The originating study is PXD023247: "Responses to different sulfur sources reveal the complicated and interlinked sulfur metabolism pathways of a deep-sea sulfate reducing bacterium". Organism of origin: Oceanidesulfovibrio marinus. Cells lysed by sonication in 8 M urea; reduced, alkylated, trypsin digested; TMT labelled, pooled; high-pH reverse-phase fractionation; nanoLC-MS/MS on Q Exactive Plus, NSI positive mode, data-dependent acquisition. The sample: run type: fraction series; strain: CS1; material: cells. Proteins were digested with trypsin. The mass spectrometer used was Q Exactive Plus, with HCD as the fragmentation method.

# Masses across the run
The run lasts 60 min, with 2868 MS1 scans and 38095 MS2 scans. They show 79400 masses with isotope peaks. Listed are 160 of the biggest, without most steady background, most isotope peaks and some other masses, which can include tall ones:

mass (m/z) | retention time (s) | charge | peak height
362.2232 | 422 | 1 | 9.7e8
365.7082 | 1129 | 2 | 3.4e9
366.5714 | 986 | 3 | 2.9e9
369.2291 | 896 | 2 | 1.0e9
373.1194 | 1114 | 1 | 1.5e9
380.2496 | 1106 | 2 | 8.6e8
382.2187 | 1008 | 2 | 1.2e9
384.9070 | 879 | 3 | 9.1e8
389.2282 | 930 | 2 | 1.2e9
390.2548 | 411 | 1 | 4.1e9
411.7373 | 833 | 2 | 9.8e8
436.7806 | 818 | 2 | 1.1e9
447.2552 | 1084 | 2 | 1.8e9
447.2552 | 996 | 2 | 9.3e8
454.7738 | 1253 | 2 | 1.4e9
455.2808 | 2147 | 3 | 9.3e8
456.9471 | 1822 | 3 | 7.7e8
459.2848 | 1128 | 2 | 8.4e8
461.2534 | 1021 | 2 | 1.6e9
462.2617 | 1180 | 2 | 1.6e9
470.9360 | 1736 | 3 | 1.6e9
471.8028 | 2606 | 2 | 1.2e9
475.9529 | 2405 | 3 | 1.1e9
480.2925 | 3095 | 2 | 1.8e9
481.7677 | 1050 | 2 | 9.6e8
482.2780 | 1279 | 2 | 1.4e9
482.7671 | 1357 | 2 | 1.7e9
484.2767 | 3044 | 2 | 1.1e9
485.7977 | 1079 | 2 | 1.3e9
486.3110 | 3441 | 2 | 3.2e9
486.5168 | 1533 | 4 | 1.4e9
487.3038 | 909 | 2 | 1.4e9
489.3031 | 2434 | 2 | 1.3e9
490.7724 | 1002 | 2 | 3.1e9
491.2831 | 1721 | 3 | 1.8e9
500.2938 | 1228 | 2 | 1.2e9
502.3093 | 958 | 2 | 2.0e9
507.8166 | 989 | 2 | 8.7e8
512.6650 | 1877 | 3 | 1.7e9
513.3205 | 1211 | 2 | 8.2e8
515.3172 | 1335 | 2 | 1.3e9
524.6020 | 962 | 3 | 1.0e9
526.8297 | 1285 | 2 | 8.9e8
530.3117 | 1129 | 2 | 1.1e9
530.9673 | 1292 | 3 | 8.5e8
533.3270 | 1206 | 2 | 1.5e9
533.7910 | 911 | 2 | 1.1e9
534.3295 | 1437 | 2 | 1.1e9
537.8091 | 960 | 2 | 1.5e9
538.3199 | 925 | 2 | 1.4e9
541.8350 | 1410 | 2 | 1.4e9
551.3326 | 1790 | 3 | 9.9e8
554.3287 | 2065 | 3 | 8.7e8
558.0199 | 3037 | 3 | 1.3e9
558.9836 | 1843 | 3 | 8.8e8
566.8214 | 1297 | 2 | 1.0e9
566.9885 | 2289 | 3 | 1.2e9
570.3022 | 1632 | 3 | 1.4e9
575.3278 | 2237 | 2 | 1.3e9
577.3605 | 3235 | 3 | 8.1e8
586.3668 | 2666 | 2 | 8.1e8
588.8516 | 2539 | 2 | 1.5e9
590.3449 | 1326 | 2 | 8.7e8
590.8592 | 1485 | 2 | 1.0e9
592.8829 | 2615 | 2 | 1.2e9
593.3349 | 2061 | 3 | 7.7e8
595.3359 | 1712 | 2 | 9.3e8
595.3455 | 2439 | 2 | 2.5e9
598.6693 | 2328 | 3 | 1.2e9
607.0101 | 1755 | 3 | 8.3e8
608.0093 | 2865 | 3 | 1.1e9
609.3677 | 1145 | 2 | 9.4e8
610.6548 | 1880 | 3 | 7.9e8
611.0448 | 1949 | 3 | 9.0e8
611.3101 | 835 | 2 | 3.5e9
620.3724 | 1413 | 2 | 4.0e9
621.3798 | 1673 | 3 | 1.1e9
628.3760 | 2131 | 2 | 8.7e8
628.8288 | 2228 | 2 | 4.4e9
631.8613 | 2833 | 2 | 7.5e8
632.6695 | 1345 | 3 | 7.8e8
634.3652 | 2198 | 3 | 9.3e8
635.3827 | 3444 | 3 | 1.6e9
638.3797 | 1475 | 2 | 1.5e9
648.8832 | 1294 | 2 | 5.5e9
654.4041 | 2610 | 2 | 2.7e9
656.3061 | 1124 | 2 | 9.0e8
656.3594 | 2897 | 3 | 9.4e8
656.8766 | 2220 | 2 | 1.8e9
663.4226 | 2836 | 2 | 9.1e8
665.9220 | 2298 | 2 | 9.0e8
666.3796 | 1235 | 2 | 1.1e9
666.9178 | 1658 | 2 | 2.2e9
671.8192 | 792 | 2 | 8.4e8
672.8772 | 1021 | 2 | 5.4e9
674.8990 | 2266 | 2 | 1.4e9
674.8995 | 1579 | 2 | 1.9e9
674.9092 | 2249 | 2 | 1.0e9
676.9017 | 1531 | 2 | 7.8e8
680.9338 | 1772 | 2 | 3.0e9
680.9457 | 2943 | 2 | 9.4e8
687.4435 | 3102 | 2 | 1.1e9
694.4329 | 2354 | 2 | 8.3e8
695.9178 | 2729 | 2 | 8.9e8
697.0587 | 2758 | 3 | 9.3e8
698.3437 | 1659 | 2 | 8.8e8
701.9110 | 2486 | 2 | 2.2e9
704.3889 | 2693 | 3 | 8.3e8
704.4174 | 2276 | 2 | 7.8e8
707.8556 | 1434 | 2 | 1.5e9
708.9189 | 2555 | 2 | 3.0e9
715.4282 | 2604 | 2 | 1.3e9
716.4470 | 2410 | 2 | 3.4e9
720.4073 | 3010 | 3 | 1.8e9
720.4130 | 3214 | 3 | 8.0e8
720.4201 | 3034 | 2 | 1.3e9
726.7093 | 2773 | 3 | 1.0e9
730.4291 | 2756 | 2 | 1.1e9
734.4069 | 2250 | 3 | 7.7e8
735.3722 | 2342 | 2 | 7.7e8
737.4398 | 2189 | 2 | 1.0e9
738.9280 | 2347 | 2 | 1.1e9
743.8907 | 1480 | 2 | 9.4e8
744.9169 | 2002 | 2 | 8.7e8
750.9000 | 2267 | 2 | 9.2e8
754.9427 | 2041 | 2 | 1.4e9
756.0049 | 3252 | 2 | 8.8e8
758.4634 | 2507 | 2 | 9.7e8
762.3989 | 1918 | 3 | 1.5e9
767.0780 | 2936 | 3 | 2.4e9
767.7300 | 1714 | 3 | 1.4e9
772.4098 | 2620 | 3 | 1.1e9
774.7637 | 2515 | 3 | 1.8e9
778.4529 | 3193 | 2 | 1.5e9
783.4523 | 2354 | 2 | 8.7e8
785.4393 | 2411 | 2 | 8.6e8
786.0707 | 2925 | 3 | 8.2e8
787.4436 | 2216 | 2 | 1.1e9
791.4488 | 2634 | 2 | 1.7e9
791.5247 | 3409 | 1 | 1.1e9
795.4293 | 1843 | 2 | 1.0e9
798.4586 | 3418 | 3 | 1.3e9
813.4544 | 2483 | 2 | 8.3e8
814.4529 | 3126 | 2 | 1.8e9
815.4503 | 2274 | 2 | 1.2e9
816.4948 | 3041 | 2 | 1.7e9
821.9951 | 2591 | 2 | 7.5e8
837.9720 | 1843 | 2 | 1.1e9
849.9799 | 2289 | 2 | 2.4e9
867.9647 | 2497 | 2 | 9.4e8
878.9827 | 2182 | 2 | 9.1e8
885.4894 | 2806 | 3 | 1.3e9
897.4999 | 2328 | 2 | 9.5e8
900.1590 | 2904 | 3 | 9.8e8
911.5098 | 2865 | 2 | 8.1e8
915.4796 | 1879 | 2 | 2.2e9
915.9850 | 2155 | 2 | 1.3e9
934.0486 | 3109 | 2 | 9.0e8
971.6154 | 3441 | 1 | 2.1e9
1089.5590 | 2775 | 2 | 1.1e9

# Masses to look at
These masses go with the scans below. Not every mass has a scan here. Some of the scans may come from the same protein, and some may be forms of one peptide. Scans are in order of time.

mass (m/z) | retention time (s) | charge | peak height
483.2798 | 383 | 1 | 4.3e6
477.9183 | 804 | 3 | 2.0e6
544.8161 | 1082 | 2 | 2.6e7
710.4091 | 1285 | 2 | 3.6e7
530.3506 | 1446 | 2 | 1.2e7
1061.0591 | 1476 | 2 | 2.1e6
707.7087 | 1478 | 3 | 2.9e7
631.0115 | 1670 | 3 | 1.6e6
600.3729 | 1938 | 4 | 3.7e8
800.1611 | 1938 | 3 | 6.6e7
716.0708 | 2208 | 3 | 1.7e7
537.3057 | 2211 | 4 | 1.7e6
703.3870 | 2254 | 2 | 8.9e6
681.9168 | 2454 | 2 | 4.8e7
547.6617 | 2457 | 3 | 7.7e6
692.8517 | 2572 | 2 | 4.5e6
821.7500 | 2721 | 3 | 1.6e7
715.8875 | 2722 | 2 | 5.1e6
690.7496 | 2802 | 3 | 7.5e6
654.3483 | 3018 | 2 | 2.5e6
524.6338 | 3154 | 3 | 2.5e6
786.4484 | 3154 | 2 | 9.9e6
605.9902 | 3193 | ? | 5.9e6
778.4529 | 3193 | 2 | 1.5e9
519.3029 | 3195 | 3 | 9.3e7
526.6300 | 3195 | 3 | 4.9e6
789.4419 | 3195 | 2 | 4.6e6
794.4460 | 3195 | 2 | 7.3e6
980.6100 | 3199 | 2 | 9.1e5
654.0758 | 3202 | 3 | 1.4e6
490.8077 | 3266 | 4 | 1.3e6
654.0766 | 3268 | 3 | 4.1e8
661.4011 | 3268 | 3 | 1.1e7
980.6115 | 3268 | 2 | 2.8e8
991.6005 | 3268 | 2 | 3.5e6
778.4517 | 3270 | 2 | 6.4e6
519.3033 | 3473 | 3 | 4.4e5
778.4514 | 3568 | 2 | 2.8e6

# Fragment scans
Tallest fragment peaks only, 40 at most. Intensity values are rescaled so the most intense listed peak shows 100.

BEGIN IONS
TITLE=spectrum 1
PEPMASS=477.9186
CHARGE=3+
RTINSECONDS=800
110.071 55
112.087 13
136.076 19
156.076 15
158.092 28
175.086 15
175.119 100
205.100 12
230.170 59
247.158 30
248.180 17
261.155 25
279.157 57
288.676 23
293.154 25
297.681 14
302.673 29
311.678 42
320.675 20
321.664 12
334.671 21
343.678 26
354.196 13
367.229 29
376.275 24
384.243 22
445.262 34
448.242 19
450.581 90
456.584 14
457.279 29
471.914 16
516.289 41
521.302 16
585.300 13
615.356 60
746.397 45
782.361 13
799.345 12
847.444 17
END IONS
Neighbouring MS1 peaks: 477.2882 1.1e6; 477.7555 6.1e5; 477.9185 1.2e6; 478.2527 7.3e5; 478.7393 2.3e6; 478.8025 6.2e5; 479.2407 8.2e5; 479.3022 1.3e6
Peak assignments: imm(H) (110.071), imm(R-NH3) (112.087), y1-NH3 (158.092), y1 (175.119), tag ion (230.170), b3++ (293.154), b4-H2O++ (334.671), b4++ (343.678), b2-CH4SO (384.243), b2 (448.242), precursor-CH4SO+++ (456.584), precursor-H2O+++ (471.914), y4 (516.289), b3-CH4SO (521.302), b3 (585.300), y5 (615.356), y6 (746.397), y7 (847.444)
Potential peptides:
1. (tmt)-AM(ox)HTMVNNLR (near certain)
Source protein: HAMP domain-containing protein (E8L03_09115, A0ABX6NFK4)

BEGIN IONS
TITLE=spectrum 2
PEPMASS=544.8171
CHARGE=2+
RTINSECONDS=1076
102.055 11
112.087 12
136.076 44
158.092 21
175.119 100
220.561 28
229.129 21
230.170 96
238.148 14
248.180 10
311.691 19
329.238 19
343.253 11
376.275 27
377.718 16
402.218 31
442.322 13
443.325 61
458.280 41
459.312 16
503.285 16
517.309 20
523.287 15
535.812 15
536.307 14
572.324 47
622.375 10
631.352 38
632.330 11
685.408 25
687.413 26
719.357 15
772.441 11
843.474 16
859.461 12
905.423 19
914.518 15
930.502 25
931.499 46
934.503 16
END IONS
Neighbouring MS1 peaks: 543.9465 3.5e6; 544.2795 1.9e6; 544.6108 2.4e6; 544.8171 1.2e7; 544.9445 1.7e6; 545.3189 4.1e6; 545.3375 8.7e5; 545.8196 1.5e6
Peak assignments: imm(R-NH3) (112.087), y1-NH3 (158.092), y1 (175.119), y2-NH3 (229.129), tag ion (230.170), b2 (402.218), y5 (517.309), precursor-H2O++ (535.812), precursor-NH3++ (536.307), b4 (572.324), b5 (685.408), y7 (687.413), b6 (772.441), b7 (843.474), b8 (914.518)
Potential peptides:
1. (tmt)-GDAVISAAR (near certain)
Source protein: Biliverdin-producing heme oxygenase (E8L03_08335, A0ABX6NGQ4)

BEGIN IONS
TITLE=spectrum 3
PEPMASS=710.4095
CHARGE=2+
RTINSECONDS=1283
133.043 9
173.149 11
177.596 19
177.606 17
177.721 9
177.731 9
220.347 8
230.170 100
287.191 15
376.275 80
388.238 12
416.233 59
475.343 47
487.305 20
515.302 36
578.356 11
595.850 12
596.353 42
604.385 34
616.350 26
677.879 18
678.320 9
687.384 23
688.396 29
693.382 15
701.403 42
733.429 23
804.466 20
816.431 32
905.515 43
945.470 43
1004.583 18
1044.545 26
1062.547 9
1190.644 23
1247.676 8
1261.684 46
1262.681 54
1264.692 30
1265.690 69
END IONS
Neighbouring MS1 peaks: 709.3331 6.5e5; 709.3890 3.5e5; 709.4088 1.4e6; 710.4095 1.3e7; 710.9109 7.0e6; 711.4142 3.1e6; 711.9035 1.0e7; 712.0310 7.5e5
Peak assignments: tag ion (230.170), b1 (287.191), y1 (376.275), a2 (388.238), b2 (416.233), y2 (475.343), a3 (487.305), b3 (515.302), y3 (604.385), b4 (616.350), b5 (687.384), precursor-H2O++ (701.403), y4 (733.429), y5 (804.466), b6 (816.431), y6 (905.515), b7 (945.470), y7 (1004.583), b8 (1044.545)
Potential peptides:
1. (tmt)-GEVTAEEVK(tmt) (near certain)
Source protein: Uncharacterized protein (DQK91_03045, A0A6P1ZN28)

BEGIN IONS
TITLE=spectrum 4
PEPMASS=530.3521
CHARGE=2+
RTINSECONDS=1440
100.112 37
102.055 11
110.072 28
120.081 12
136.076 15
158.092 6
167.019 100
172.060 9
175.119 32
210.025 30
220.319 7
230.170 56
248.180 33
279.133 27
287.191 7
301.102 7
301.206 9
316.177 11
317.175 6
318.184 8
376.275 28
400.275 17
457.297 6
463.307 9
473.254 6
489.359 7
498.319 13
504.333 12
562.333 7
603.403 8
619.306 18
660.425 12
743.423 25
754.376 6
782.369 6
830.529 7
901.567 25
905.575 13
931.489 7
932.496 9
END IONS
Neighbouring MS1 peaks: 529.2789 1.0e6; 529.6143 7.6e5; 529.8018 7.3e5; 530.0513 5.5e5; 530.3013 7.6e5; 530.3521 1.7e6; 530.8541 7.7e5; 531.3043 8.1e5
Peak assignments: tag ion (230.170), b1 (287.191), y1 (376.275), b2 (400.275), b3 (457.297), y3 (504.333), y4 (603.403), y5 (660.425)
Potential peptides:
1. (tmt)-GLGVGAK(tmt) (very likely)
Source protein: 1-deoxy-D-xylulose-5-phosphate synthase (dxs, A0ABX6NLU3)

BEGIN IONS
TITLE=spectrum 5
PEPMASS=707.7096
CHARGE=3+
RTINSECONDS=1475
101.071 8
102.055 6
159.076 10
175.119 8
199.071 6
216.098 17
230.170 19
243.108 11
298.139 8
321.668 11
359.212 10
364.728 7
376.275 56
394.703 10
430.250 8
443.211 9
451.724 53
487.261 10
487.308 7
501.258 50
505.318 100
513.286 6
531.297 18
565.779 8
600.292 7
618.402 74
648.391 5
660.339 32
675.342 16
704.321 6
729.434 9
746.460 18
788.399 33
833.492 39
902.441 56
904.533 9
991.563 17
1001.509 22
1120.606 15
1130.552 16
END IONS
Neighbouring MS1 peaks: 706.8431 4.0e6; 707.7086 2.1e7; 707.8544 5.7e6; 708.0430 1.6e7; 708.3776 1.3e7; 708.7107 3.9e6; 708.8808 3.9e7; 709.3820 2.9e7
Peak assignments: imm(Q) (101.071), imm(E) (102.055), int(SA) (159.076), int(SQ) (216.098), tag ion (230.170), int(QN) (243.108), b1 (359.212), y4-H2O++ (364.728), y1 (376.275), b2 (430.250), y2-H2O (487.308), y2 (505.318), b3-H2O (513.286), b3 (531.297), y3 (618.402), b4 (660.339), y4-NH3 (729.434), y4 (746.460), b5 (788.399), y5 (833.492), b6 (902.441), y6 (904.533), y7 (991.563), b7 (1001.509), y8 (1120.606), b8 (1130.552)
Potential peptides:
1. (tmt)-EATEQNVESASQLEK(tmt) (near certain)
Source protein: HAMP domain-containing protein (E8L03_09115, A0ABX6NFK4)

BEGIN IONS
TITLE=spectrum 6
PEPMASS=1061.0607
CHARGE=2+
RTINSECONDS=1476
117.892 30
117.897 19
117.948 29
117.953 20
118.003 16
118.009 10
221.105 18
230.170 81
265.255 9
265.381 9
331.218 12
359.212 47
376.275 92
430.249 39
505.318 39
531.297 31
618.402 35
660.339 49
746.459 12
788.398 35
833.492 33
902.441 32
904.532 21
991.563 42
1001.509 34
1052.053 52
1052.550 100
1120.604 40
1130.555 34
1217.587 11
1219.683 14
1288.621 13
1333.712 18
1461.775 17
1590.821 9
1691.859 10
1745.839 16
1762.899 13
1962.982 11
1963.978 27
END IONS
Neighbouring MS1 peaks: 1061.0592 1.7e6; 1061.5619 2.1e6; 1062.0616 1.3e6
The same neutral mass as scan 5, at another charge and at about the same time. Recurring here: that scan's y1, y2, y3, y4, y5, y6, y7 and y8.
Peak assignments: tag ion (230.170), a1 (331.218), b1 (359.212), y1 (376.275), b2 (430.249), y2 (505.318), b3 (531.297), y3 (618.402), b4 (660.339), y4 (746.459), b5 (788.398), y5 (833.492), b6 (902.441), y6 (904.532), y7 (991.563), b7 (1001.509), precursor-H2O++ (1052.053), precursor-NH3++ (1052.550), y8 (1120.604), b8 (1130.555), b9 (1217.587), b10 (1288.621), y10 (1333.712), y11 (1461.775), y12 (1590.821), y13 (1691.859), b14 (1745.839), y14 (1762.899)
Potential peptides:
1. (tmt)-EATEQNVESASQLEK(tmt) (near certain)
Source protein: HAMP domain-containing protein (E8L03_09115, A0ABX6NFK4)

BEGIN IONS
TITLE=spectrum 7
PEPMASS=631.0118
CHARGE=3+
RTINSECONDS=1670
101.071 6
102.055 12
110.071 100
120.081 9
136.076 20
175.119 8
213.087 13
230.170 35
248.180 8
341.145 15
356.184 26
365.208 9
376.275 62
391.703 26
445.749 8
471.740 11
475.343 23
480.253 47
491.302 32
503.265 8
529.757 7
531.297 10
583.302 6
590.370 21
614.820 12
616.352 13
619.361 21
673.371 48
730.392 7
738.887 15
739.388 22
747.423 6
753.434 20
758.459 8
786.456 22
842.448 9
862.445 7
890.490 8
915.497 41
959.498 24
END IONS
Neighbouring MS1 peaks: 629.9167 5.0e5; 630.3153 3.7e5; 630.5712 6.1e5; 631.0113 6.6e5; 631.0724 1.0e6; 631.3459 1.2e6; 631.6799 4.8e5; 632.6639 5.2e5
Peak assignments: no assignments
Potential peptides: no reliable match

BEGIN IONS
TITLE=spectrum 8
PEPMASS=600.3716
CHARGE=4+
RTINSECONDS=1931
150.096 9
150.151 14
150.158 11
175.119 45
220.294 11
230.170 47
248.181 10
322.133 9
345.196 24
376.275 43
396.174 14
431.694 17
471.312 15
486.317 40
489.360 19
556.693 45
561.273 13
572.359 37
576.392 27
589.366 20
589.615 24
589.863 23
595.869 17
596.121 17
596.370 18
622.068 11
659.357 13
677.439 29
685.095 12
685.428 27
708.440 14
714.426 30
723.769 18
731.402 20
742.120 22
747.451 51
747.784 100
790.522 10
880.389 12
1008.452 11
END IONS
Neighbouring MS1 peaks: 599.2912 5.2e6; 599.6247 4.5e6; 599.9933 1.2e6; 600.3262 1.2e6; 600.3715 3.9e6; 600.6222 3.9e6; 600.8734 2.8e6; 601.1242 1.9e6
Peak assignments: y1 (175.119), tag ion (230.170), b1 (345.196), b5++ (486.317), b9+++ (556.693), precursor-H2O++++ (595.869), precursor-H2O++++ 13C (596.121), precursor-H2O++++ 13C2 (596.370), b11+++ (622.068), y15+++ (685.428), b14+++ (708.440), y11++ (714.426), y7 (731.402), b15+++ (742.120)
Potential peptides:
1. (tmt)-DIGVK(tmt)PELK(tmt)PVTSATR (very likely)
Source protein: Amino acid ABC transporter substrate-binding protein (DQK91_12575, A0A6P1ZHA6)
Probable second peptide in the scan: (tmt)-DTDM(ox)TAQLTSIK(tmt) [z=3] - y1 (376.275), y2 (489.360), b3 (561.273), y3 (576.392), y4 (677.439), y5 (790.522), b6 (880.389), b7 (1008.452)

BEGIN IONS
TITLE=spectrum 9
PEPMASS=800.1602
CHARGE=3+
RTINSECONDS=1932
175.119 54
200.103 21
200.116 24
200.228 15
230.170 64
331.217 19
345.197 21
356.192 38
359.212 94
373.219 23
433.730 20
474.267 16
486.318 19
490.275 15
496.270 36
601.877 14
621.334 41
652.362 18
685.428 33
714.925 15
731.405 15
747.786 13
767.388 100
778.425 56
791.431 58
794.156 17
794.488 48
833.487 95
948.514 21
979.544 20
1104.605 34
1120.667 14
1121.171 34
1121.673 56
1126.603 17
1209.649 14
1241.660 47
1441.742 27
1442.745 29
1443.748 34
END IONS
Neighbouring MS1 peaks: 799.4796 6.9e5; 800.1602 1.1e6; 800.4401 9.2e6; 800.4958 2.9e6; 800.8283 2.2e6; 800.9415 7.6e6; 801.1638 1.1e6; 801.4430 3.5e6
Same neutral mass as scan 8, in a different charge state and at about the same time. Recurring here: scan 8's b1, b5++, y1, y7 and y15+++.
Peak assignments: y1 (175.119), tag ion (230.170), b1 (345.197), b5++ (486.318), y15+++ (685.428), y7 (731.405), precursor-H2O+++ (794.156), precursor-NH3+++ (794.488)
Potential peptides:
1. (tmt)-DIGVK(tmt)PELK(tmt)PVTSATR (very likely)
Source protein: Amino acid ABC transporter substrate-binding protein (DQK91_12575, A0A6P1ZHA6)

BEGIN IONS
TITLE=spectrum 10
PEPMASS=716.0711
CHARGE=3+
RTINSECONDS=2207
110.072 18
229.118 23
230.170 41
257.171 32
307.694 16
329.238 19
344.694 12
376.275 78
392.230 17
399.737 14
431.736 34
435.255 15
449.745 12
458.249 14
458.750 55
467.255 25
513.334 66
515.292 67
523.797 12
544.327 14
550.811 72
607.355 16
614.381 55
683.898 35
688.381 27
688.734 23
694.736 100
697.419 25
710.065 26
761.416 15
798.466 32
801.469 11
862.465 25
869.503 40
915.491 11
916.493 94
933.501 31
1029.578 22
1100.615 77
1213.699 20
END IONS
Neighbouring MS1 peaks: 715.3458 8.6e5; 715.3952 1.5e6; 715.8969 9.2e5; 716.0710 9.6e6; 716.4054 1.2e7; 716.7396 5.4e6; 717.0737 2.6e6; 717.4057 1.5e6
Peak assignments: imm(H) (110.072), int(ID) (229.118), tag ion (230.170), y2++ (257.171), y3++ (307.694), b1 (329.238), y1 (376.275), y5-CH4SO++ (399.737), y5++ (431.736), y6-CH4SO++ (435.255), y6-H2O++ (458.249), y6++ (467.255), y2 (513.334), y7++ (523.797), b3 (544.327), y3 (614.381), b5 (688.381), precursor-CH4SO+++ (694.736), y4-CH4SO (697.419), precursor-H2O+++ (710.065), y4 (761.416), y5-CH4SO (798.466), b6 (801.469), y5 (862.465), y6-CH4SO (869.503), y6-H2O (915.491), b7 (916.493), y6 (933.501), b8 (1029.578), b9 (1100.615), b10 (1213.699)
Potential peptides:
1. (tmt)-VSQGSIDLAIATM(ox)THK(tmt) (near certain)
Source protein: Amino acid ABC transporter substrate-binding protein (DQK91_12575, A0A6P1ZHA6)

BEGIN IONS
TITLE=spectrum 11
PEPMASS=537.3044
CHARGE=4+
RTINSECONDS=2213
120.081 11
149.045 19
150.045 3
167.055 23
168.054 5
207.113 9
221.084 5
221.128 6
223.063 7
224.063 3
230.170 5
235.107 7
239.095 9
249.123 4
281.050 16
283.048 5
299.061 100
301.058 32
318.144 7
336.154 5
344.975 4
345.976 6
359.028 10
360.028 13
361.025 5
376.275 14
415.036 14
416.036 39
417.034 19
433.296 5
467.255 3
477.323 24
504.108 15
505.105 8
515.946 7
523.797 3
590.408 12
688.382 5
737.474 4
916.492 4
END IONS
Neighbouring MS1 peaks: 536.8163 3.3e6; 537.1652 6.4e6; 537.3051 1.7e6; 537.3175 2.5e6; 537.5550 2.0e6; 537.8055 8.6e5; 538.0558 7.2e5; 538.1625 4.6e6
Same neutral mass as scan 10, in a different charge state and at about the same time. Recurring here: that scan's b5, b7, y1, y6++ and y7++.
Peak assignments: tag ion (230.170), y1 (376.275), y6++ (467.255), y7++ (523.797), b5 (688.382), b7 (916.492)
Potential peptides:
1. (tmt)-VSQGSIDLAIATM(ox)THK(tmt) (very likely)
Source protein: Amino acid ABC transporter substrate-binding protein (DQK91_12575, A0A6P1ZHA6)

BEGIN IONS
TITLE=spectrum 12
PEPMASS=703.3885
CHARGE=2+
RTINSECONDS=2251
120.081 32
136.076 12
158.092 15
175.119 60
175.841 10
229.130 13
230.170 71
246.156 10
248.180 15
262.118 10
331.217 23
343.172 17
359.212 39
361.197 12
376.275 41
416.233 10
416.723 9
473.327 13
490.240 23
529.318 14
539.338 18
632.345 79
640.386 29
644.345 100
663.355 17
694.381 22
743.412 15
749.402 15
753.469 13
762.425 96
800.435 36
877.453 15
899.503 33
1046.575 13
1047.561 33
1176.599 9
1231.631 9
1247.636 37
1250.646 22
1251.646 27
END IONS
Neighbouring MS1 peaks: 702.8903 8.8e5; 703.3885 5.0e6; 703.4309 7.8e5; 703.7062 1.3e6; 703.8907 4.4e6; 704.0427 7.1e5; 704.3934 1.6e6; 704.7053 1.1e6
Peak assignments: imm(F) (120.081), y1-NH3 (158.092), y1 (175.119), y2-NH3 (229.130), tag ion (230.170), y2 (246.156), int(FN) (262.118), a1 (331.217), y3-NH3 (343.172), b1 (359.212), b2 (416.233), y4-NH3 (490.240), b3 (529.318), b4 (644.345), y6 (663.355), precursor-H2O++ (694.381), b5 (743.412), y7 (762.425), b6 (800.435), y8 (877.453), b7 (899.503), b8 (1046.575), y10 (1047.561)
Potential peptides:
1. (tmt)-EGLDVGVFNAR (near certain)
Source protein: 1-deoxy-D-xylulose-5-phosphate synthase (dxs, A0ABX6NLU3)

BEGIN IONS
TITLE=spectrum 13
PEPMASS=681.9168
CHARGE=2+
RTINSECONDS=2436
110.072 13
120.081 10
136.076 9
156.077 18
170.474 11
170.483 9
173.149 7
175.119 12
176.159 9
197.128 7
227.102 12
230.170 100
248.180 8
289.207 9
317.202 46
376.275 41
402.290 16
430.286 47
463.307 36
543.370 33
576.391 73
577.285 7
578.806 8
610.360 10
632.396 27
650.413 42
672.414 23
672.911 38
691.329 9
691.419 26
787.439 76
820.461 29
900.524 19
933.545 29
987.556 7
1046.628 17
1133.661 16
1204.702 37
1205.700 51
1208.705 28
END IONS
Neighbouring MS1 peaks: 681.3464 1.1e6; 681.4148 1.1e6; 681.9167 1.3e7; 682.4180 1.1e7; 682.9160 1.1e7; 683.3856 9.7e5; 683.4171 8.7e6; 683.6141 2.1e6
Peak assignments: tag ion (230.170), a1 (289.207), b1 (317.202), y1 (376.275), a2 (402.290), b2 (430.286), y2 (463.307), b3 (543.370), y3 (576.391), b4 (672.414), precursor-H2O++ (672.911), y4 (691.419), b5 (787.439), y5 (820.461), b6 (900.524), y6 (933.545), b7 (987.556), y7 (1046.628)
Potential peptides:
1. (tmt)-SILEDISK(tmt) (near certain)
Source protein: HAMP domain-containing protein (E8L03_09115, A0ABX6NFK4)

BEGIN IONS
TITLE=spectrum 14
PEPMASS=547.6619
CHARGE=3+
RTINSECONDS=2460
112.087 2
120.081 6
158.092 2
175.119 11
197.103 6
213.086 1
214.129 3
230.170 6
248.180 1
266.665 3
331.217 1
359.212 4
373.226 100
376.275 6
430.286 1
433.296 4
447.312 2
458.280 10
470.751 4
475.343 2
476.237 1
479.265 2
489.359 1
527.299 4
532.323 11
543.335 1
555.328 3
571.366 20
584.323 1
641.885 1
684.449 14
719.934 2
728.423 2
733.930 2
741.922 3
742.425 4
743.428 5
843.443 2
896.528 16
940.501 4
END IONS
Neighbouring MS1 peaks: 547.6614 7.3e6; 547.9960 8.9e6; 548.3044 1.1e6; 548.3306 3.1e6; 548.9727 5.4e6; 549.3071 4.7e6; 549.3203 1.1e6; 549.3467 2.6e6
Peak assignments: imm(R-NH3) (112.087), imm(F) (120.081), y1-NH3 (158.092), y1 (175.119), int(PD) (213.086), int(GR) (214.129), tag ion (230.170), y4++ (266.665), a1 (331.217), b1 (359.212), y6++ (373.226), a2 (430.286), b2 (458.280), y8-NH3++ (470.751), y8++ (479.265), y9-NH3++ (527.299), y4 (532.323), b8++ (555.328), b3 (571.366), y11++ (641.885), b4 (684.449), y6-NH3 (728.423), b11++ (733.930), y7-NH3 (843.443), b6 (896.528), y8-NH3 (940.501)
Potential peptides:
1. (tmt)-EVLLPDGRPIFR (near certain)
Source protein: STAS domain-containing protein (DQK91_02215, A0A6P1ZLS5)

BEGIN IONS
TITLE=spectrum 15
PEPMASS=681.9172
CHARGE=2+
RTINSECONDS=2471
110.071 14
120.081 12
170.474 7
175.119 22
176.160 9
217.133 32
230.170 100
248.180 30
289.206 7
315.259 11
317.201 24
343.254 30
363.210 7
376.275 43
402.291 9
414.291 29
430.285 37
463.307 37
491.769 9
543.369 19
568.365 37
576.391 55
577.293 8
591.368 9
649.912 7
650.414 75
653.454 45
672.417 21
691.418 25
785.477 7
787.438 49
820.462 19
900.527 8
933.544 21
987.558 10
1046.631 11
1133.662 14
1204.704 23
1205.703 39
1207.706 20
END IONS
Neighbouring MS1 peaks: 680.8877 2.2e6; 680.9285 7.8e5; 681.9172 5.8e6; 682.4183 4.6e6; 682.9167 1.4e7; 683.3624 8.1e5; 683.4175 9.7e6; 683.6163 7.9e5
Same precursor as scan 13. Shared peaks include scan 13's b7, y1, y2, y3, y4, y5, y6 and y7.
Peak assignments: tag ion (230.170), a1 (289.206), b1 (317.201), y1 (376.275), a2 (402.291), b2 (430.285), y2 (463.307), b3 (543.369), y3 (576.391), b4 (672.417), y4 (691.418), b5 (787.438), y5 (820.462), b6 (900.527), y6 (933.544), b7 (987.558), y7 (1046.631)
Potential peptides:
1. (tmt)-SILEDISK(tmt) (near certain)
Source protein: HAMP domain-containing protein (E8L03_09115, A0ABX6NFK4)

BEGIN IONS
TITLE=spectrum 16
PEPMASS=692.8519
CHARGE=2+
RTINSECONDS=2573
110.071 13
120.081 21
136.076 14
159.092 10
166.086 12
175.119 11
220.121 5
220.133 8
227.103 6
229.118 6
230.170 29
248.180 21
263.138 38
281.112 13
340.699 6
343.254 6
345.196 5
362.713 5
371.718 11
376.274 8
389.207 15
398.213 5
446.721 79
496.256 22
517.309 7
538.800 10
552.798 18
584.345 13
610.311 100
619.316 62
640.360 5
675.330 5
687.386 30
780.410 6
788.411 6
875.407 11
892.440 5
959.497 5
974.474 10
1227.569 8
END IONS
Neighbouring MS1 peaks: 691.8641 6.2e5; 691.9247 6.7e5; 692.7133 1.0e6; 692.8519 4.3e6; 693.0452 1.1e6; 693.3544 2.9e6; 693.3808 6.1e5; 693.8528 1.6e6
Peak assignments: imm(F) (120.081), y1 (166.086), int(ID) (229.118), tag ion (230.170), y2 (281.112), b4++ (389.207), b5++ (446.721), b6++ (496.256), b7++ (552.798), b8++ (610.311), b5-NH3 (875.407), b5 (892.440), b6-NH3 (974.474)
Potential peptides:
1. (tmt)-FERDDVIDF (near certain)
Source protein: Amino acid ABC transporter substrate-binding protein (DQK91_12575, A0A6P1ZHA6)

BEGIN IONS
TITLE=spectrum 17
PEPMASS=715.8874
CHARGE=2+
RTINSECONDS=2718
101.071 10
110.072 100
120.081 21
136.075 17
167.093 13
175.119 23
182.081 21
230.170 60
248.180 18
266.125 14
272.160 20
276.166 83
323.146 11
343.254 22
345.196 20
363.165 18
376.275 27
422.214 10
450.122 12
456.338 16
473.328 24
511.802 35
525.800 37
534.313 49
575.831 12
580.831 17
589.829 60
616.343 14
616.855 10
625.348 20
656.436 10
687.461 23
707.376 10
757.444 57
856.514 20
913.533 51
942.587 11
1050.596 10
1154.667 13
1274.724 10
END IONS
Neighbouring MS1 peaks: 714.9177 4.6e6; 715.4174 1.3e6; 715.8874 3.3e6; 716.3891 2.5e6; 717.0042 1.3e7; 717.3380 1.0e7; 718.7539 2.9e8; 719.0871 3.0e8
Peak assignments: imm(Q) (101.071), imm(H) (110.072), imm(Y) (136.075), y1 (182.081), tag ion (230.170), int(HQ) (266.125), int(GHQ) (323.146), b1 (343.254), y3-H2O (363.165), int(VGHQ) (422.214), b2 (456.338), b7++ (525.800), b8++ (589.829), b9-H2O++ (616.343), b9++ (625.348), precursor-NH3++ (707.376), b4 (757.444), b5 (856.514), b6 (913.533), b7 (1050.596)
Potential peptides:
1. (tmt)-IIWDVGHQAY (near certain)
Source protein: 1-deoxy-D-xylulose-5-phosphate synthase (dxs, A0ABX6NLU3)

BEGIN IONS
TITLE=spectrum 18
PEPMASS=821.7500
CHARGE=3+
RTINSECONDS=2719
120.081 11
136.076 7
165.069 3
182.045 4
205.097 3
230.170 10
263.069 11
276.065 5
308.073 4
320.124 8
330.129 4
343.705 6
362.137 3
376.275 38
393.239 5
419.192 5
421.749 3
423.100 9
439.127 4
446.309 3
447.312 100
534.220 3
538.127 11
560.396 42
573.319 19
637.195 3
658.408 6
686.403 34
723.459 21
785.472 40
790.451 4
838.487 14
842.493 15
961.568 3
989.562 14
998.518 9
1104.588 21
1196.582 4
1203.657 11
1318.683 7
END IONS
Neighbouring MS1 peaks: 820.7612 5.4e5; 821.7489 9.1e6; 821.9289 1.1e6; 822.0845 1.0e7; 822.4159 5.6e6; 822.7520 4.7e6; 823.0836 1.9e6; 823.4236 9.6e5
Peak assignments: imm(F) (120.081), imm(Y) (136.076), int(GF) (205.097), tag ion (230.170), int(DM(ox)) (263.069), int(C(cam)D) (276.065), int(M(ox)C(cam)) (308.073), int(GFD) (320.124), int(DVD) (330.129), int(VDM(ox)) (362.137), y1 (376.275), int(VGFD) (419.192), int(DM(ox)C(cam)) (423.100), int(C(cam)DY) (439.127), y2 (447.312), int(DM(ox)C(cam)D) (538.127), y3 (560.396), b3 (573.319), a4 (658.408), b4 (686.403), y4 (723.459), b5 (785.472), y5 (838.487), b6 (842.493), a7 (961.568), b7 (989.562), y6 (998.518), b8 (1104.588), y8-CH4SO (1196.582), b9 (1203.657), b10 (1318.683)
Potential peptides:
1. (tmt)-TNQIVGFDVDM(ox)C(cam)DYIAK(tmt) (near certain)
Source protein: Amino acid ABC transporter substrate-binding protein (DQK91_12575, A0A6P1ZHA6)

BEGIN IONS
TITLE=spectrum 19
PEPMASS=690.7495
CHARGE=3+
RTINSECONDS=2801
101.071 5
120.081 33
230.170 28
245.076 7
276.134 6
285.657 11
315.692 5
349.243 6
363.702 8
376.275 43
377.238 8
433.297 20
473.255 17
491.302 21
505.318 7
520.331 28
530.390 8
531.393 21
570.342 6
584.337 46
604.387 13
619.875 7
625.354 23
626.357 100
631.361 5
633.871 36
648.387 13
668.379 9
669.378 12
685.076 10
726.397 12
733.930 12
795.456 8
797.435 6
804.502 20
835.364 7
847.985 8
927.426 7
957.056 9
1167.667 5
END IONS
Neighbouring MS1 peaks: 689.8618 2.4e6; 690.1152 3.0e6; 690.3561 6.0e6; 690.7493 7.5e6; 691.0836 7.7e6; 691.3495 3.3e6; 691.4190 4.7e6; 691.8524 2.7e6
Peak assignments: imm(Q) (101.071), tag ion (230.170), y1 (376.275), y2 (491.302), b9++ (584.337), y3 (604.387), b10-NH3++ (625.354), b10++ (633.871), precursor-NH3+++ (685.076), b12++ (733.930), y5 (804.502), b14++ (847.985), b9 (1167.667)
Potential peptides:
1. (tmt)-GVRPESLAQVLSLDK(tmt) (very likely)
Source protein: FtsX-like permease family protein (DQK91_17685, A0A6P1ZGK5)

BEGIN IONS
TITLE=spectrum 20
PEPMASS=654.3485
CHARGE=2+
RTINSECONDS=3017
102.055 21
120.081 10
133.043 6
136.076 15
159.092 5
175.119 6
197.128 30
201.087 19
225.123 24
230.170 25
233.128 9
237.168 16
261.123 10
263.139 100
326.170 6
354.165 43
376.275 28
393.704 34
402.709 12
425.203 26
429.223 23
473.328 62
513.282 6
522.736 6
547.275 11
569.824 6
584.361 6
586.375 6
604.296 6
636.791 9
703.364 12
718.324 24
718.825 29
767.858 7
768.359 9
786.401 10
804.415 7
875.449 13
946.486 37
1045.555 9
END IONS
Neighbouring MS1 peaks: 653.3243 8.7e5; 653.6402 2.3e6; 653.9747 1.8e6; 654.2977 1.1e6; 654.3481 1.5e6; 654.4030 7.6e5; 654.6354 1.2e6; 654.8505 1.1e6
Peak assignments: imm(F) (120.081), tag ion (230.170), y2 (263.139), b3 (547.275), b4 (604.296), b5 (703.364), b6-H2O (786.401), b6 (804.415), b7 (875.449), b8 (946.486), b9 (1045.555)
Potential peptides:
1. (tmt)-AMDGVTAAVPF (near certain)
Source protein: FtsX-like permease family protein (DQK91_17685, A0A6P1ZGK5)

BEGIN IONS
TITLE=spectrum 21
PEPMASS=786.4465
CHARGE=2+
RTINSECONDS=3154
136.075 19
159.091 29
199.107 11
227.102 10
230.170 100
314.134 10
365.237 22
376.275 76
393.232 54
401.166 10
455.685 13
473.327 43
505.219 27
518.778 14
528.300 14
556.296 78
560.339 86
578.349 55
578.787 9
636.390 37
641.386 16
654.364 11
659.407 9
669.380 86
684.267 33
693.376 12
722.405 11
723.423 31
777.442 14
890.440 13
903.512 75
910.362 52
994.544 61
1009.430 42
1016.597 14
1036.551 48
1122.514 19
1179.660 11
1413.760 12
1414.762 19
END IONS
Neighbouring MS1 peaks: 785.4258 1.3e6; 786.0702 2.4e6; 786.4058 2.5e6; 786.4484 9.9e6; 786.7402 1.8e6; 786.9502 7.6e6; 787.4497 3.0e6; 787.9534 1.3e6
Peak assignments: imm(Y) (136.075), imm(W) (159.091), tag ion (230.170), a1 (365.237), y1 (376.275), b1 (393.232), a2 (528.300), b2 (556.296), y2-H2O (560.339), y2 (578.349), a3 (641.386), b3 (669.380), y3 (693.376), precursor-H2O++ (777.442), y5 (903.512), b6 (994.544), y6 (1016.597), y7 (1179.660)
Potential peptides:
1. (tmt)-YYLPLDW(ox)K(tmt) (very likely)
Source protein: Amino acid ABC transporter substrate-binding protein (DQK91_12575, A0A6P1ZHA6)

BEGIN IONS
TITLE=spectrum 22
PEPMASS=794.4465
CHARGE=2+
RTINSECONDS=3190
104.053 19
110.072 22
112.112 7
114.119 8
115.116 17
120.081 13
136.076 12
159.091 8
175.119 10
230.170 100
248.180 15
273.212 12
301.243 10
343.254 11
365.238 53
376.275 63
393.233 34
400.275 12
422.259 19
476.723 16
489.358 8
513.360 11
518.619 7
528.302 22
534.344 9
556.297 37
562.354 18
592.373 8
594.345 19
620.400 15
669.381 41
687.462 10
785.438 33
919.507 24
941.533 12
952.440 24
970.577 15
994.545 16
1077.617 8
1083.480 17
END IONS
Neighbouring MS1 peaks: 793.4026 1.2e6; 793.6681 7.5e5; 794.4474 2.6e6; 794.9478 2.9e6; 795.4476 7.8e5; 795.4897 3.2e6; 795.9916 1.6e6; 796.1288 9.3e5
Against scan 21, this peptide measures about 16.00 Da heavier. Shared peaks include that scan's b1, b2, b3, b6 and y1. Shifted by that mass: scan 21's y2 to 594.345, y5 to 919.507.
Peak assignments: imm(Y) (136.076), imm(W) (159.091), tag ion (230.170), a1 (365.238), y1 (376.275), b1 (393.233), a2 (528.302), b2 (556.297), y2 (594.345), b3 (669.381), precursor-H2O++ (785.438), y5 (919.507), b6 (994.545)
Potential peptides:
1. (tmt)-YYLPLDW(diox)K(tmt) (very likely)
Source protein: Amino acid ABC transporter substrate-binding protein (DQK91_12575, A0A6P1ZHA6)

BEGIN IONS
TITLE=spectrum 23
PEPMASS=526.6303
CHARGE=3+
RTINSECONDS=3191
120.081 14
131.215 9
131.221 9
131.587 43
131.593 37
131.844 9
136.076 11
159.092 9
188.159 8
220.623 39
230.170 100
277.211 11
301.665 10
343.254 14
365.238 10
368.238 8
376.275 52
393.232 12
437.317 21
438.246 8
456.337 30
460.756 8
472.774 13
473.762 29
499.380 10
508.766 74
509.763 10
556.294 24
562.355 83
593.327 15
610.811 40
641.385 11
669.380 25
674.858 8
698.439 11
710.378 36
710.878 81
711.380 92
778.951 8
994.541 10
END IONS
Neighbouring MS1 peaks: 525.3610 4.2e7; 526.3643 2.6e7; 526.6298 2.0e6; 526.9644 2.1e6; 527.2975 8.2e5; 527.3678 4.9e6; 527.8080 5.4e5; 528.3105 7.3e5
Compared with scan 21, the neutral mass is about 5.99 Da heavier. Shared peaks include that scan's b1, b2, b3 and y1.
Peak assignments: imm(Y) (136.076), imm(W) (159.092), tag ion (230.170), a1 (365.238), y1 (376.275), b1 (393.232), b2 (556.294), y2 (562.355), y7++ (593.327), a3 (641.385), b3 (669.380)
Potential peptides:
1. (tmt)-YYLPLDWK(tmt) with a sodium ion in place of a proton (+21.982 Da) (unlocalised) (very likely)
Source protein: Amino acid ABC transporter substrate-binding protein (DQK91_12575, A0A6P1ZHA6)

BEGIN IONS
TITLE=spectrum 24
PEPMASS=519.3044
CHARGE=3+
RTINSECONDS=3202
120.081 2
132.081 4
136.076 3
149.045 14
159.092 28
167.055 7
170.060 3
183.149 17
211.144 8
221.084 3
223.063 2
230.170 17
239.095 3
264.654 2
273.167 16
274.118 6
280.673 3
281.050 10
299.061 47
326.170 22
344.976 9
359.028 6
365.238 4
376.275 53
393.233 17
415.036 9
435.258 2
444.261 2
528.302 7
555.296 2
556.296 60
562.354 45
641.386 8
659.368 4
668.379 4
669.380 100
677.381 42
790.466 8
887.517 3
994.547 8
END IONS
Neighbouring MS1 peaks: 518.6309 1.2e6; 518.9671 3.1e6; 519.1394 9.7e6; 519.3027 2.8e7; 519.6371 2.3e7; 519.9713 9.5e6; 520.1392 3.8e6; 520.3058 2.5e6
Compared with scan 21, the neutral mass is about 15.99 Da lighter. The peaks in common include that scan's b1, b2, b3, b6 and y1. Moved by the same mass: scan 21's y2 to 562.354, y3 to 677.381, y5 to 887.517.
Peak assignments: imm(Y) (136.076), imm(W) (159.092), int(LP-CO) (183.149), int(LP) (211.144), tag ion (230.170), y2-NH3++ (273.167), int(PLD) (326.170), a1 (365.238), y1 (376.275), b1 (393.233), y5-H2O++ (435.258), y5++ (444.261), a2 (528.302), b2 (556.296), y2 (562.354), a3 (641.386), y3-H2O (659.368), b3 (669.380), y3 (677.381), y4 (790.466), y5 (887.517), b6 (994.547)
Potential peptides:
1. (tmt)-YYLPLDWK(tmt) (near certain)
Source protein: Amino acid ABC transporter substrate-binding protein (DQK91_12575, A0A6P1ZHA6)

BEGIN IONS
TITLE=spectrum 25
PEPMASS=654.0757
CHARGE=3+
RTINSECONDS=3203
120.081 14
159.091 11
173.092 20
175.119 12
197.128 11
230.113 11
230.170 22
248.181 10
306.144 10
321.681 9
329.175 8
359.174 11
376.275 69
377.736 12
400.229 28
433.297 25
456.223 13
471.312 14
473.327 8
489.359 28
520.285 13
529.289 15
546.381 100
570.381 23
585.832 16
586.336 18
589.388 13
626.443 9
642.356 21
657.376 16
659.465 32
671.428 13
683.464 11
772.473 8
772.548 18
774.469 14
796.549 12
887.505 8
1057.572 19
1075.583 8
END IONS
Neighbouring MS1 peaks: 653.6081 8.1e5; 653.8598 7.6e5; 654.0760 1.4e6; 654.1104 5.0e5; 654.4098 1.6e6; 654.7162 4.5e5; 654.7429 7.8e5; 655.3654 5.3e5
Peak assignments: tag ion (230.170), y1 (376.275), b3 (471.312), y2 (489.359), y3 (546.381), b4 (570.381), y4 (659.465), b5 (671.428), b6 (772.473), y5 (772.548), b7 (887.505), b9-H2O (1057.572), b9 (1075.583)
Potential peptides:
1. (tmt)-VAAVTTDSTILLGLK(tmt) (near certain)
Source protein: Amino acid ABC transporter substrate-binding protein (DQK91_12575, A0A6P1ZHA6)

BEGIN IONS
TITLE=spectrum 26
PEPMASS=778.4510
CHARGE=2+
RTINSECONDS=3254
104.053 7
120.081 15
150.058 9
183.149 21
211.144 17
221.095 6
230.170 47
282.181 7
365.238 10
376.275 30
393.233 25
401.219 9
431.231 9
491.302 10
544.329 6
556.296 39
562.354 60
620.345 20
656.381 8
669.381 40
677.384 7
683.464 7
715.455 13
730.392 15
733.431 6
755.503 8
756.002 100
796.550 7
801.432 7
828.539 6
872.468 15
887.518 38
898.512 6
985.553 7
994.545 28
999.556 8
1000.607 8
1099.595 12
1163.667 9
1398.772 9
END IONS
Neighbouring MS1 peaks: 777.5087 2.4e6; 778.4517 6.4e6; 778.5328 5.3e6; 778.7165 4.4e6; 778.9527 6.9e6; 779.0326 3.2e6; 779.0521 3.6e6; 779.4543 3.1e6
Same neutral mass as scan 24, at another charge. Shared peaks include that scan's b1, b2, b3, b6, y1, y2, y3 and y5.
Peak assignments: int(LP-CO) (183.149), int(LP) (211.144), tag ion (230.170), a1 (365.238), y1 (376.275), b1 (393.233), b2 (556.296), y2 (562.354), b3 (669.381), y3 (677.384), y5 (887.518), b6 (994.545), y6 (1000.607), y7 (1163.667)
Potential peptides:
1. (tmt)-YYLPLDWK(tmt) (near certain)
Source protein: Amino acid ABC transporter substrate-binding protein (DQK91_12575, A0A6P1ZHA6)

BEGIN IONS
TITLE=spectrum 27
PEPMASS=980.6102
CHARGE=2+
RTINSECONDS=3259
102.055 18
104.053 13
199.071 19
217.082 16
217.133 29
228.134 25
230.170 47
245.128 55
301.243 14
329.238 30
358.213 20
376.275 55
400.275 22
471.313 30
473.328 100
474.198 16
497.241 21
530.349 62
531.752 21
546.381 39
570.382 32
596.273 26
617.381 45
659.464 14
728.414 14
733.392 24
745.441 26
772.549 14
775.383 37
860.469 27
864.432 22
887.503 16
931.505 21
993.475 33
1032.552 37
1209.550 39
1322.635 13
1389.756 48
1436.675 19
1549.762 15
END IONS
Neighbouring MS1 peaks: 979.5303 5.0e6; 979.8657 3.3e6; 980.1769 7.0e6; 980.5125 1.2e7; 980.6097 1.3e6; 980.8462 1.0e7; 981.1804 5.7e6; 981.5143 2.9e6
Same neutral mass as scan 25, at another charge. Shared peaks include that scan's b3, b4, b7, y1, y3, y4 and y5.
Peak assignments: tag ion (230.170), a1 (301.243), b1 (329.238), y1 (376.275), b2 (400.275), b3 (471.313), y3 (546.381), b4 (570.382), y4 (659.464), y5 (772.549), b7 (887.503)
Potential peptides:
1. (tmt)-VAAVTTDSTILLGLK(tmt) (near certain)
Source protein: Amino acid ABC transporter substrate-binding protein (DQK91_12575, A0A6P1ZHA6)
Probable second peptide in the scan: (tmt)-ELSSSMESEINLPFITADQSGPK(tmt) [z=3] - y2 (473.328), y3 (530.349), y4 (617.381), b5 (733.392), y5 (745.441), y6 (860.469), b6 (864.432), y7 (931.505), b7 (993.475), y8 (1032.552), b9 (1209.550), b10 (1322.635), y11 (1389.756), b11 (1436.675), b12 (1549.762)

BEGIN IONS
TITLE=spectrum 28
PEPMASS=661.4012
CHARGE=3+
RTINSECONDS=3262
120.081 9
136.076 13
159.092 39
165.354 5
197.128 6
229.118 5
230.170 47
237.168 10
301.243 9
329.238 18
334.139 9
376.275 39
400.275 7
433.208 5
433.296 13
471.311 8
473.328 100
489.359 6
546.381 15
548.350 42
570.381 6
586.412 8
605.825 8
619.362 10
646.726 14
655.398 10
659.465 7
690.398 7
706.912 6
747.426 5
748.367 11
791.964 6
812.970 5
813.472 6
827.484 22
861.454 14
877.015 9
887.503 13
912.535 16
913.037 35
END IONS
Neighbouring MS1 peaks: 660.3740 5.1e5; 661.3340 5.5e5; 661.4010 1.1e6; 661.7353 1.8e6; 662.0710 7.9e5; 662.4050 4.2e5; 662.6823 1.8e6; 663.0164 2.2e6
Peak assignments: no assignments
Potential peptides: no confident match

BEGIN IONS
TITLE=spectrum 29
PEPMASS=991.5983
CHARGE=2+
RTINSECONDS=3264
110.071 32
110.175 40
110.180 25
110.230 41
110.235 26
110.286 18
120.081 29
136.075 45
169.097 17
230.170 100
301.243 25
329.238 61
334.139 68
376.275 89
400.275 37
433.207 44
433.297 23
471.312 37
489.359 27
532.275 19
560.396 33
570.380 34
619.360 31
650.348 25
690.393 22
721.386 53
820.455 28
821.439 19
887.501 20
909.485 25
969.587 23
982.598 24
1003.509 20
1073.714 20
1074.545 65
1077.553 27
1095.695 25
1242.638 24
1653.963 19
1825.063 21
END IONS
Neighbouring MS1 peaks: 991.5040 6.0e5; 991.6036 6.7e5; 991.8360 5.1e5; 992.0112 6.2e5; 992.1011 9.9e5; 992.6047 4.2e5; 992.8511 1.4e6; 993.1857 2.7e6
Against scan 27, the neutral mass is about 21.98 Da heavier. Recurring here: scan 27's b1, b2, b3, b4 and y1. Moved by the same mass: scan 27's b7 to 909.485.
Peak assignments: tag ion (230.170), a1 (301.243), b1 (329.238), y1 (376.275), b2 (400.275), b3 (471.312), y2 (489.359), b4 (570.380), b7 (909.485), precursor-H2O++ (982.598), y8 (1073.714), y14 (1653.963)
Potential peptides:
1. (tmt)-VAAVTTDSTILLGLK(tmt) plus a sodium ion in place of a proton (+21.982 Da), site not determined (very likely)
Source protein: Amino acid ABC transporter substrate-binding protein (DQK91_12575, A0A6P1ZHA6)

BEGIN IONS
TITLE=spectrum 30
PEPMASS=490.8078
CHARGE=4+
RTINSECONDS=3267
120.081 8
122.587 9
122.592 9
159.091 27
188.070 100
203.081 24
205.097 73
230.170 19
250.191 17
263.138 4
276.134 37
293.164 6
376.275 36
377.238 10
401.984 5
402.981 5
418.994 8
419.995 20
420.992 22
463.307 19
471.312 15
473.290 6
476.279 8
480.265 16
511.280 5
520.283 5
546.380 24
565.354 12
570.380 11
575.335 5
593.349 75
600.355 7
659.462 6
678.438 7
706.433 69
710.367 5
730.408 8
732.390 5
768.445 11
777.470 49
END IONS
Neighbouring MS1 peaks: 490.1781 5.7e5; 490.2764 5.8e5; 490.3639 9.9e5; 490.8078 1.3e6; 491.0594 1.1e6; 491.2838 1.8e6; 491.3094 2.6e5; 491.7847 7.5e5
Same neutral mass as scan 25, at another charge. Shared peaks include scan 25's b3, b4, y1, y3 and y4.
Peak assignments: tag ion (230.170), y1 (376.275), b3 (471.312), y3 (546.380), b4 (570.380), y4 (659.462)
Potential peptides:
1. (tmt)-VAAVTTDSTILLGLK(tmt) (very likely)
Source protein: Amino acid ABC transporter substrate-binding protein (DQK91_12575, A0A6P1ZHA6)

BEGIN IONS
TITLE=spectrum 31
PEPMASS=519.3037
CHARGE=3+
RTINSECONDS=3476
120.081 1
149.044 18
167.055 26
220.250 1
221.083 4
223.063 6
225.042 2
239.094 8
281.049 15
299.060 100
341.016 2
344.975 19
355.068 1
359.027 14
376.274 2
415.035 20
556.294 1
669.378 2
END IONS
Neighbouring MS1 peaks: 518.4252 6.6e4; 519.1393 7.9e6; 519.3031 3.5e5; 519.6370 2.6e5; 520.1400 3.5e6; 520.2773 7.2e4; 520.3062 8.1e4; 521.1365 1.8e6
Same neutral mass as scan 26, in a different charge state, but 4 min later. Shared peaks include scan 26's b2, b3 and y1.
Peak assignments: y1 (376.274), b2 (556.294), b3 (669.378)
Potential peptides:
1. (tmt)-YYLPLDWK(tmt) (very likely)
Source protein: Amino acid ABC transporter substrate-binding protein (DQK91_12575, A0A6P1ZHA6)

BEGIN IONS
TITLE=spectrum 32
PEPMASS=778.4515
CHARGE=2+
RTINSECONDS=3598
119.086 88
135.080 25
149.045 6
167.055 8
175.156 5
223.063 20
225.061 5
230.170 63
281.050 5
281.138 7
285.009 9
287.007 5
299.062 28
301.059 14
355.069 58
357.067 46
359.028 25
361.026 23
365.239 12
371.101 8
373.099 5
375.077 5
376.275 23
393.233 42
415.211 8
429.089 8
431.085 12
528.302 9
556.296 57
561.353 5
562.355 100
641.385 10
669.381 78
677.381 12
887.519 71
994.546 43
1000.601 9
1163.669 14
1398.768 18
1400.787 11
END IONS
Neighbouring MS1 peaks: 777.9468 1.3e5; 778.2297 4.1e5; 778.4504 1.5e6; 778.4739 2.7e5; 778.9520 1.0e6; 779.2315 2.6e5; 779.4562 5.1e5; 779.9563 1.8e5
Same neutral mass as scan 31, at another charge, but 2 min later. Recurring here: that scan's b2, b3 and y1.
Peak assignments: tag ion (230.170), a1 (365.239), y1 (376.275), b1 (393.233), a2 (528.302), b2 (556.296), y2 (562.355), a3 (641.385), b3 (669.381), y3 (677.381), y5 (887.519), b6 (994.546), y6 (1000.601), y7 (1163.669)
Potential peptides:
1. (tmt)-YYLPLDWK(tmt) (near certain)
Source protein: Amino acid ABC transporter substrate-binding protein (DQK91_12575, A0A6P1ZHA6)

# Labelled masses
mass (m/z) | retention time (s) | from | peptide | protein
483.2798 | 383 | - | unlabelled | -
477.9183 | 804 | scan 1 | (tmt)-AM(ox)HTMVNNLR | HAMP domain-containing protein (A0ABX6NFK4)
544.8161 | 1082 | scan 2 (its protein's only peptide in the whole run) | (tmt)-GDAVISAAR | Biliverdin-producing heme oxygenase (A0ABX6NGQ4) (rests on one peptide)
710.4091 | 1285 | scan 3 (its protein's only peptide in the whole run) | (tmt)-GEVTAEEVK(tmt) | Uncharacterized protein (A0A6P1ZN28) (rests on one peptide)
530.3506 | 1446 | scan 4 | (tmt)-GLGVGAK(tmt) | dxs
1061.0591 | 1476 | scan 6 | (tmt)-EATEQNVESASQLEK(tmt) | HAMP domain-containing protein (A0ABX6NFK4)
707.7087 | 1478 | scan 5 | (tmt)-EATEQNVESASQLEK(tmt) | HAMP domain-containing protein (A0ABX6NFK4)
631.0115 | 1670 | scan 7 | unlabelled | -
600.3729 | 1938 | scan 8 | (tmt)-DIGVK(tmt)PELK(tmt)PVTSATR | Amino acid ABC transporter substrate-binding protein (A0A6P1ZHA6)
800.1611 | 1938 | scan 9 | (tmt)-DIGVK(tmt)PELK(tmt)PVTSATR | Amino acid ABC transporter substrate-binding protein (A0A6P1ZHA6)
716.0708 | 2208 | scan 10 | (tmt)-VSQGSIDLAIATM(ox)THK(tmt) | Amino acid ABC transporter substrate-binding protein (A0A6P1ZHA6)
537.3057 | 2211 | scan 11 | (tmt)-VSQGSIDLAIATM(ox)THK(tmt) | Amino acid ABC transporter substrate-binding protein (A0A6P1ZHA6)
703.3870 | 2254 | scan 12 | (tmt)-EGLDVGVFNAR | dxs
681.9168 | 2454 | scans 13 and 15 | (tmt)-SILEDISK(tmt) | HAMP domain-containing protein (A0ABX6NFK4)
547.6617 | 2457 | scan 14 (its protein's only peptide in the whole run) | (tmt)-EVLLPDGRPIFR | STAS domain-containing protein (A0A6P1ZLS5) (rests on one peptide)
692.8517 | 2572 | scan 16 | (tmt)-FERDDVIDF | Amino acid ABC transporter substrate-binding protein (A0A6P1ZHA6)
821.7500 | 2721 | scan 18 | (tmt)-TNQIVGFDVDM(ox)C(cam)DYIAK(tmt) | Amino acid ABC transporter substrate-binding protein (A0A6P1ZHA6)
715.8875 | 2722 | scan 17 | (tmt)-IIWDVGHQAY | dxs
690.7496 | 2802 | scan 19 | (tmt)-GVRPESLAQVLSLDK(tmt) | FtsX-like permease family protein (A0A6P1ZGK5)
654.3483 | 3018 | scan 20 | (tmt)-AMDGVTAAVPF | FtsX-like permease family protein (A0A6P1ZGK5)
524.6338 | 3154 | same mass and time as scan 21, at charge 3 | (tmt)-YYLPLDW(ox)K(tmt) | Amino acid ABC transporter substrate-binding protein (A0A6P1ZHA6)
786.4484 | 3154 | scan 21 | (tmt)-YYLPLDW(ox)K(tmt) | Amino acid ABC transporter substrate-binding protein (A0A6P1ZHA6)
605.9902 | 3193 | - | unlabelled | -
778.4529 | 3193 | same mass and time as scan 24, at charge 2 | (tmt)-YYLPLDWK(tmt) | Amino acid ABC transporter substrate-binding protein (A0A6P1ZHA6)
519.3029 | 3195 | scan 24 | (tmt)-YYLPLDWK(tmt) | Amino acid ABC transporter substrate-binding protein (A0A6P1ZHA6)
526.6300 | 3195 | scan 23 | (tmt)-YYLPLDWK(tmt) + a sodium ion in place of a proton (+21.982 Da) (site open) | Amino acid ABC transporter substrate-binding protein (A0A6P1ZHA6)
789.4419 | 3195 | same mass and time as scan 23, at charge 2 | (tmt)-YYLPLDWK(tmt) plus a sodium ion in place of a proton (+21.982 Da), site not determined | Amino acid ABC transporter substrate-binding protein (A0A6P1ZHA6)
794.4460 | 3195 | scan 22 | (tmt)-YYLPLDW(diox)K(tmt) | Amino acid ABC transporter substrate-binding protein (A0A6P1ZHA6)
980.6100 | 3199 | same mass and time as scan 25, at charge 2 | (tmt)-VAAVTTDSTILLGLK(tmt) | Amino acid ABC transporter substrate-binding protein (A0A6P1ZHA6)
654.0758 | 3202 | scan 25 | (tmt)-VAAVTTDSTILLGLK(tmt) | Amino acid ABC transporter substrate-binding protein (A0A6P1ZHA6)
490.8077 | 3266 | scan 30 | (tmt)-VAAVTTDSTILLGLK(tmt) | Amino acid ABC transporter substrate-binding protein (A0A6P1ZHA6)
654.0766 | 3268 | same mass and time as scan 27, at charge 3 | (tmt)-VAAVTTDSTILLGLK(tmt) | Amino acid ABC transporter substrate-binding protein (A0A6P1ZHA6)
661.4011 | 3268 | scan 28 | unlabelled | -
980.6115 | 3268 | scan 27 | (tmt)-VAAVTTDSTILLGLK(tmt) | Amino acid ABC transporter substrate-binding protein (A0A6P1ZHA6)
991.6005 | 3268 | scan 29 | (tmt)-VAAVTTDSTILLGLK(tmt) with a sodium ion in place of a proton (+21.982 Da); the site is not settled | Amino acid ABC transporter substrate-binding protein (A0A6P1ZHA6)
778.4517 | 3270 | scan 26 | (tmt)-YYLPLDWK(tmt) | Amino acid ABC transporter substrate-binding protein (A0A6P1ZHA6)
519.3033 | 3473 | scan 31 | (tmt)-YYLPLDWK(tmt) | Amino acid ABC transporter substrate-binding protein (A0A6P1ZHA6)
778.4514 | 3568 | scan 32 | (tmt)-YYLPLDWK(tmt) | Amino acid ABC transporter substrate-binding protein (A0A6P1ZHA6)

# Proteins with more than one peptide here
- Scans 1, 5, 6, 13 and 15: 3 peptides of HAMP domain-containing protein (E8L03_09115, A0ABX6NFK4). These scans cover residues 292-301, 470-477 and 547-561 of its 582 residues.
- Scans 4, 12 and 17: 3 peptides of 1-deoxy-D-xylulose-5-phosphate synthase (dxs, A0ABX6NLU3). These scans cover residues 69-78, 481-487 and 531-541 of its 633 residues.
- Scans 8, 9, 10, 11, 16, 18, 21, 22, 23, 24, 25, 26, 27, 29, 30, 31 and 32: 6 peptides of Amino acid ABC transporter substrate-binding protein (DQK91_12575, A0A6P1ZHA6). These scans cover residues 54-86, 90-114, 183-197 and 260-267 of its 272 residues.
- Scans 19 and 20: 2 peptides of FtsX-like permease family protein (DQK91_17685, A0A6P1ZGK5). These scans cover residues 85-95 and 115-129 of its 417 residues.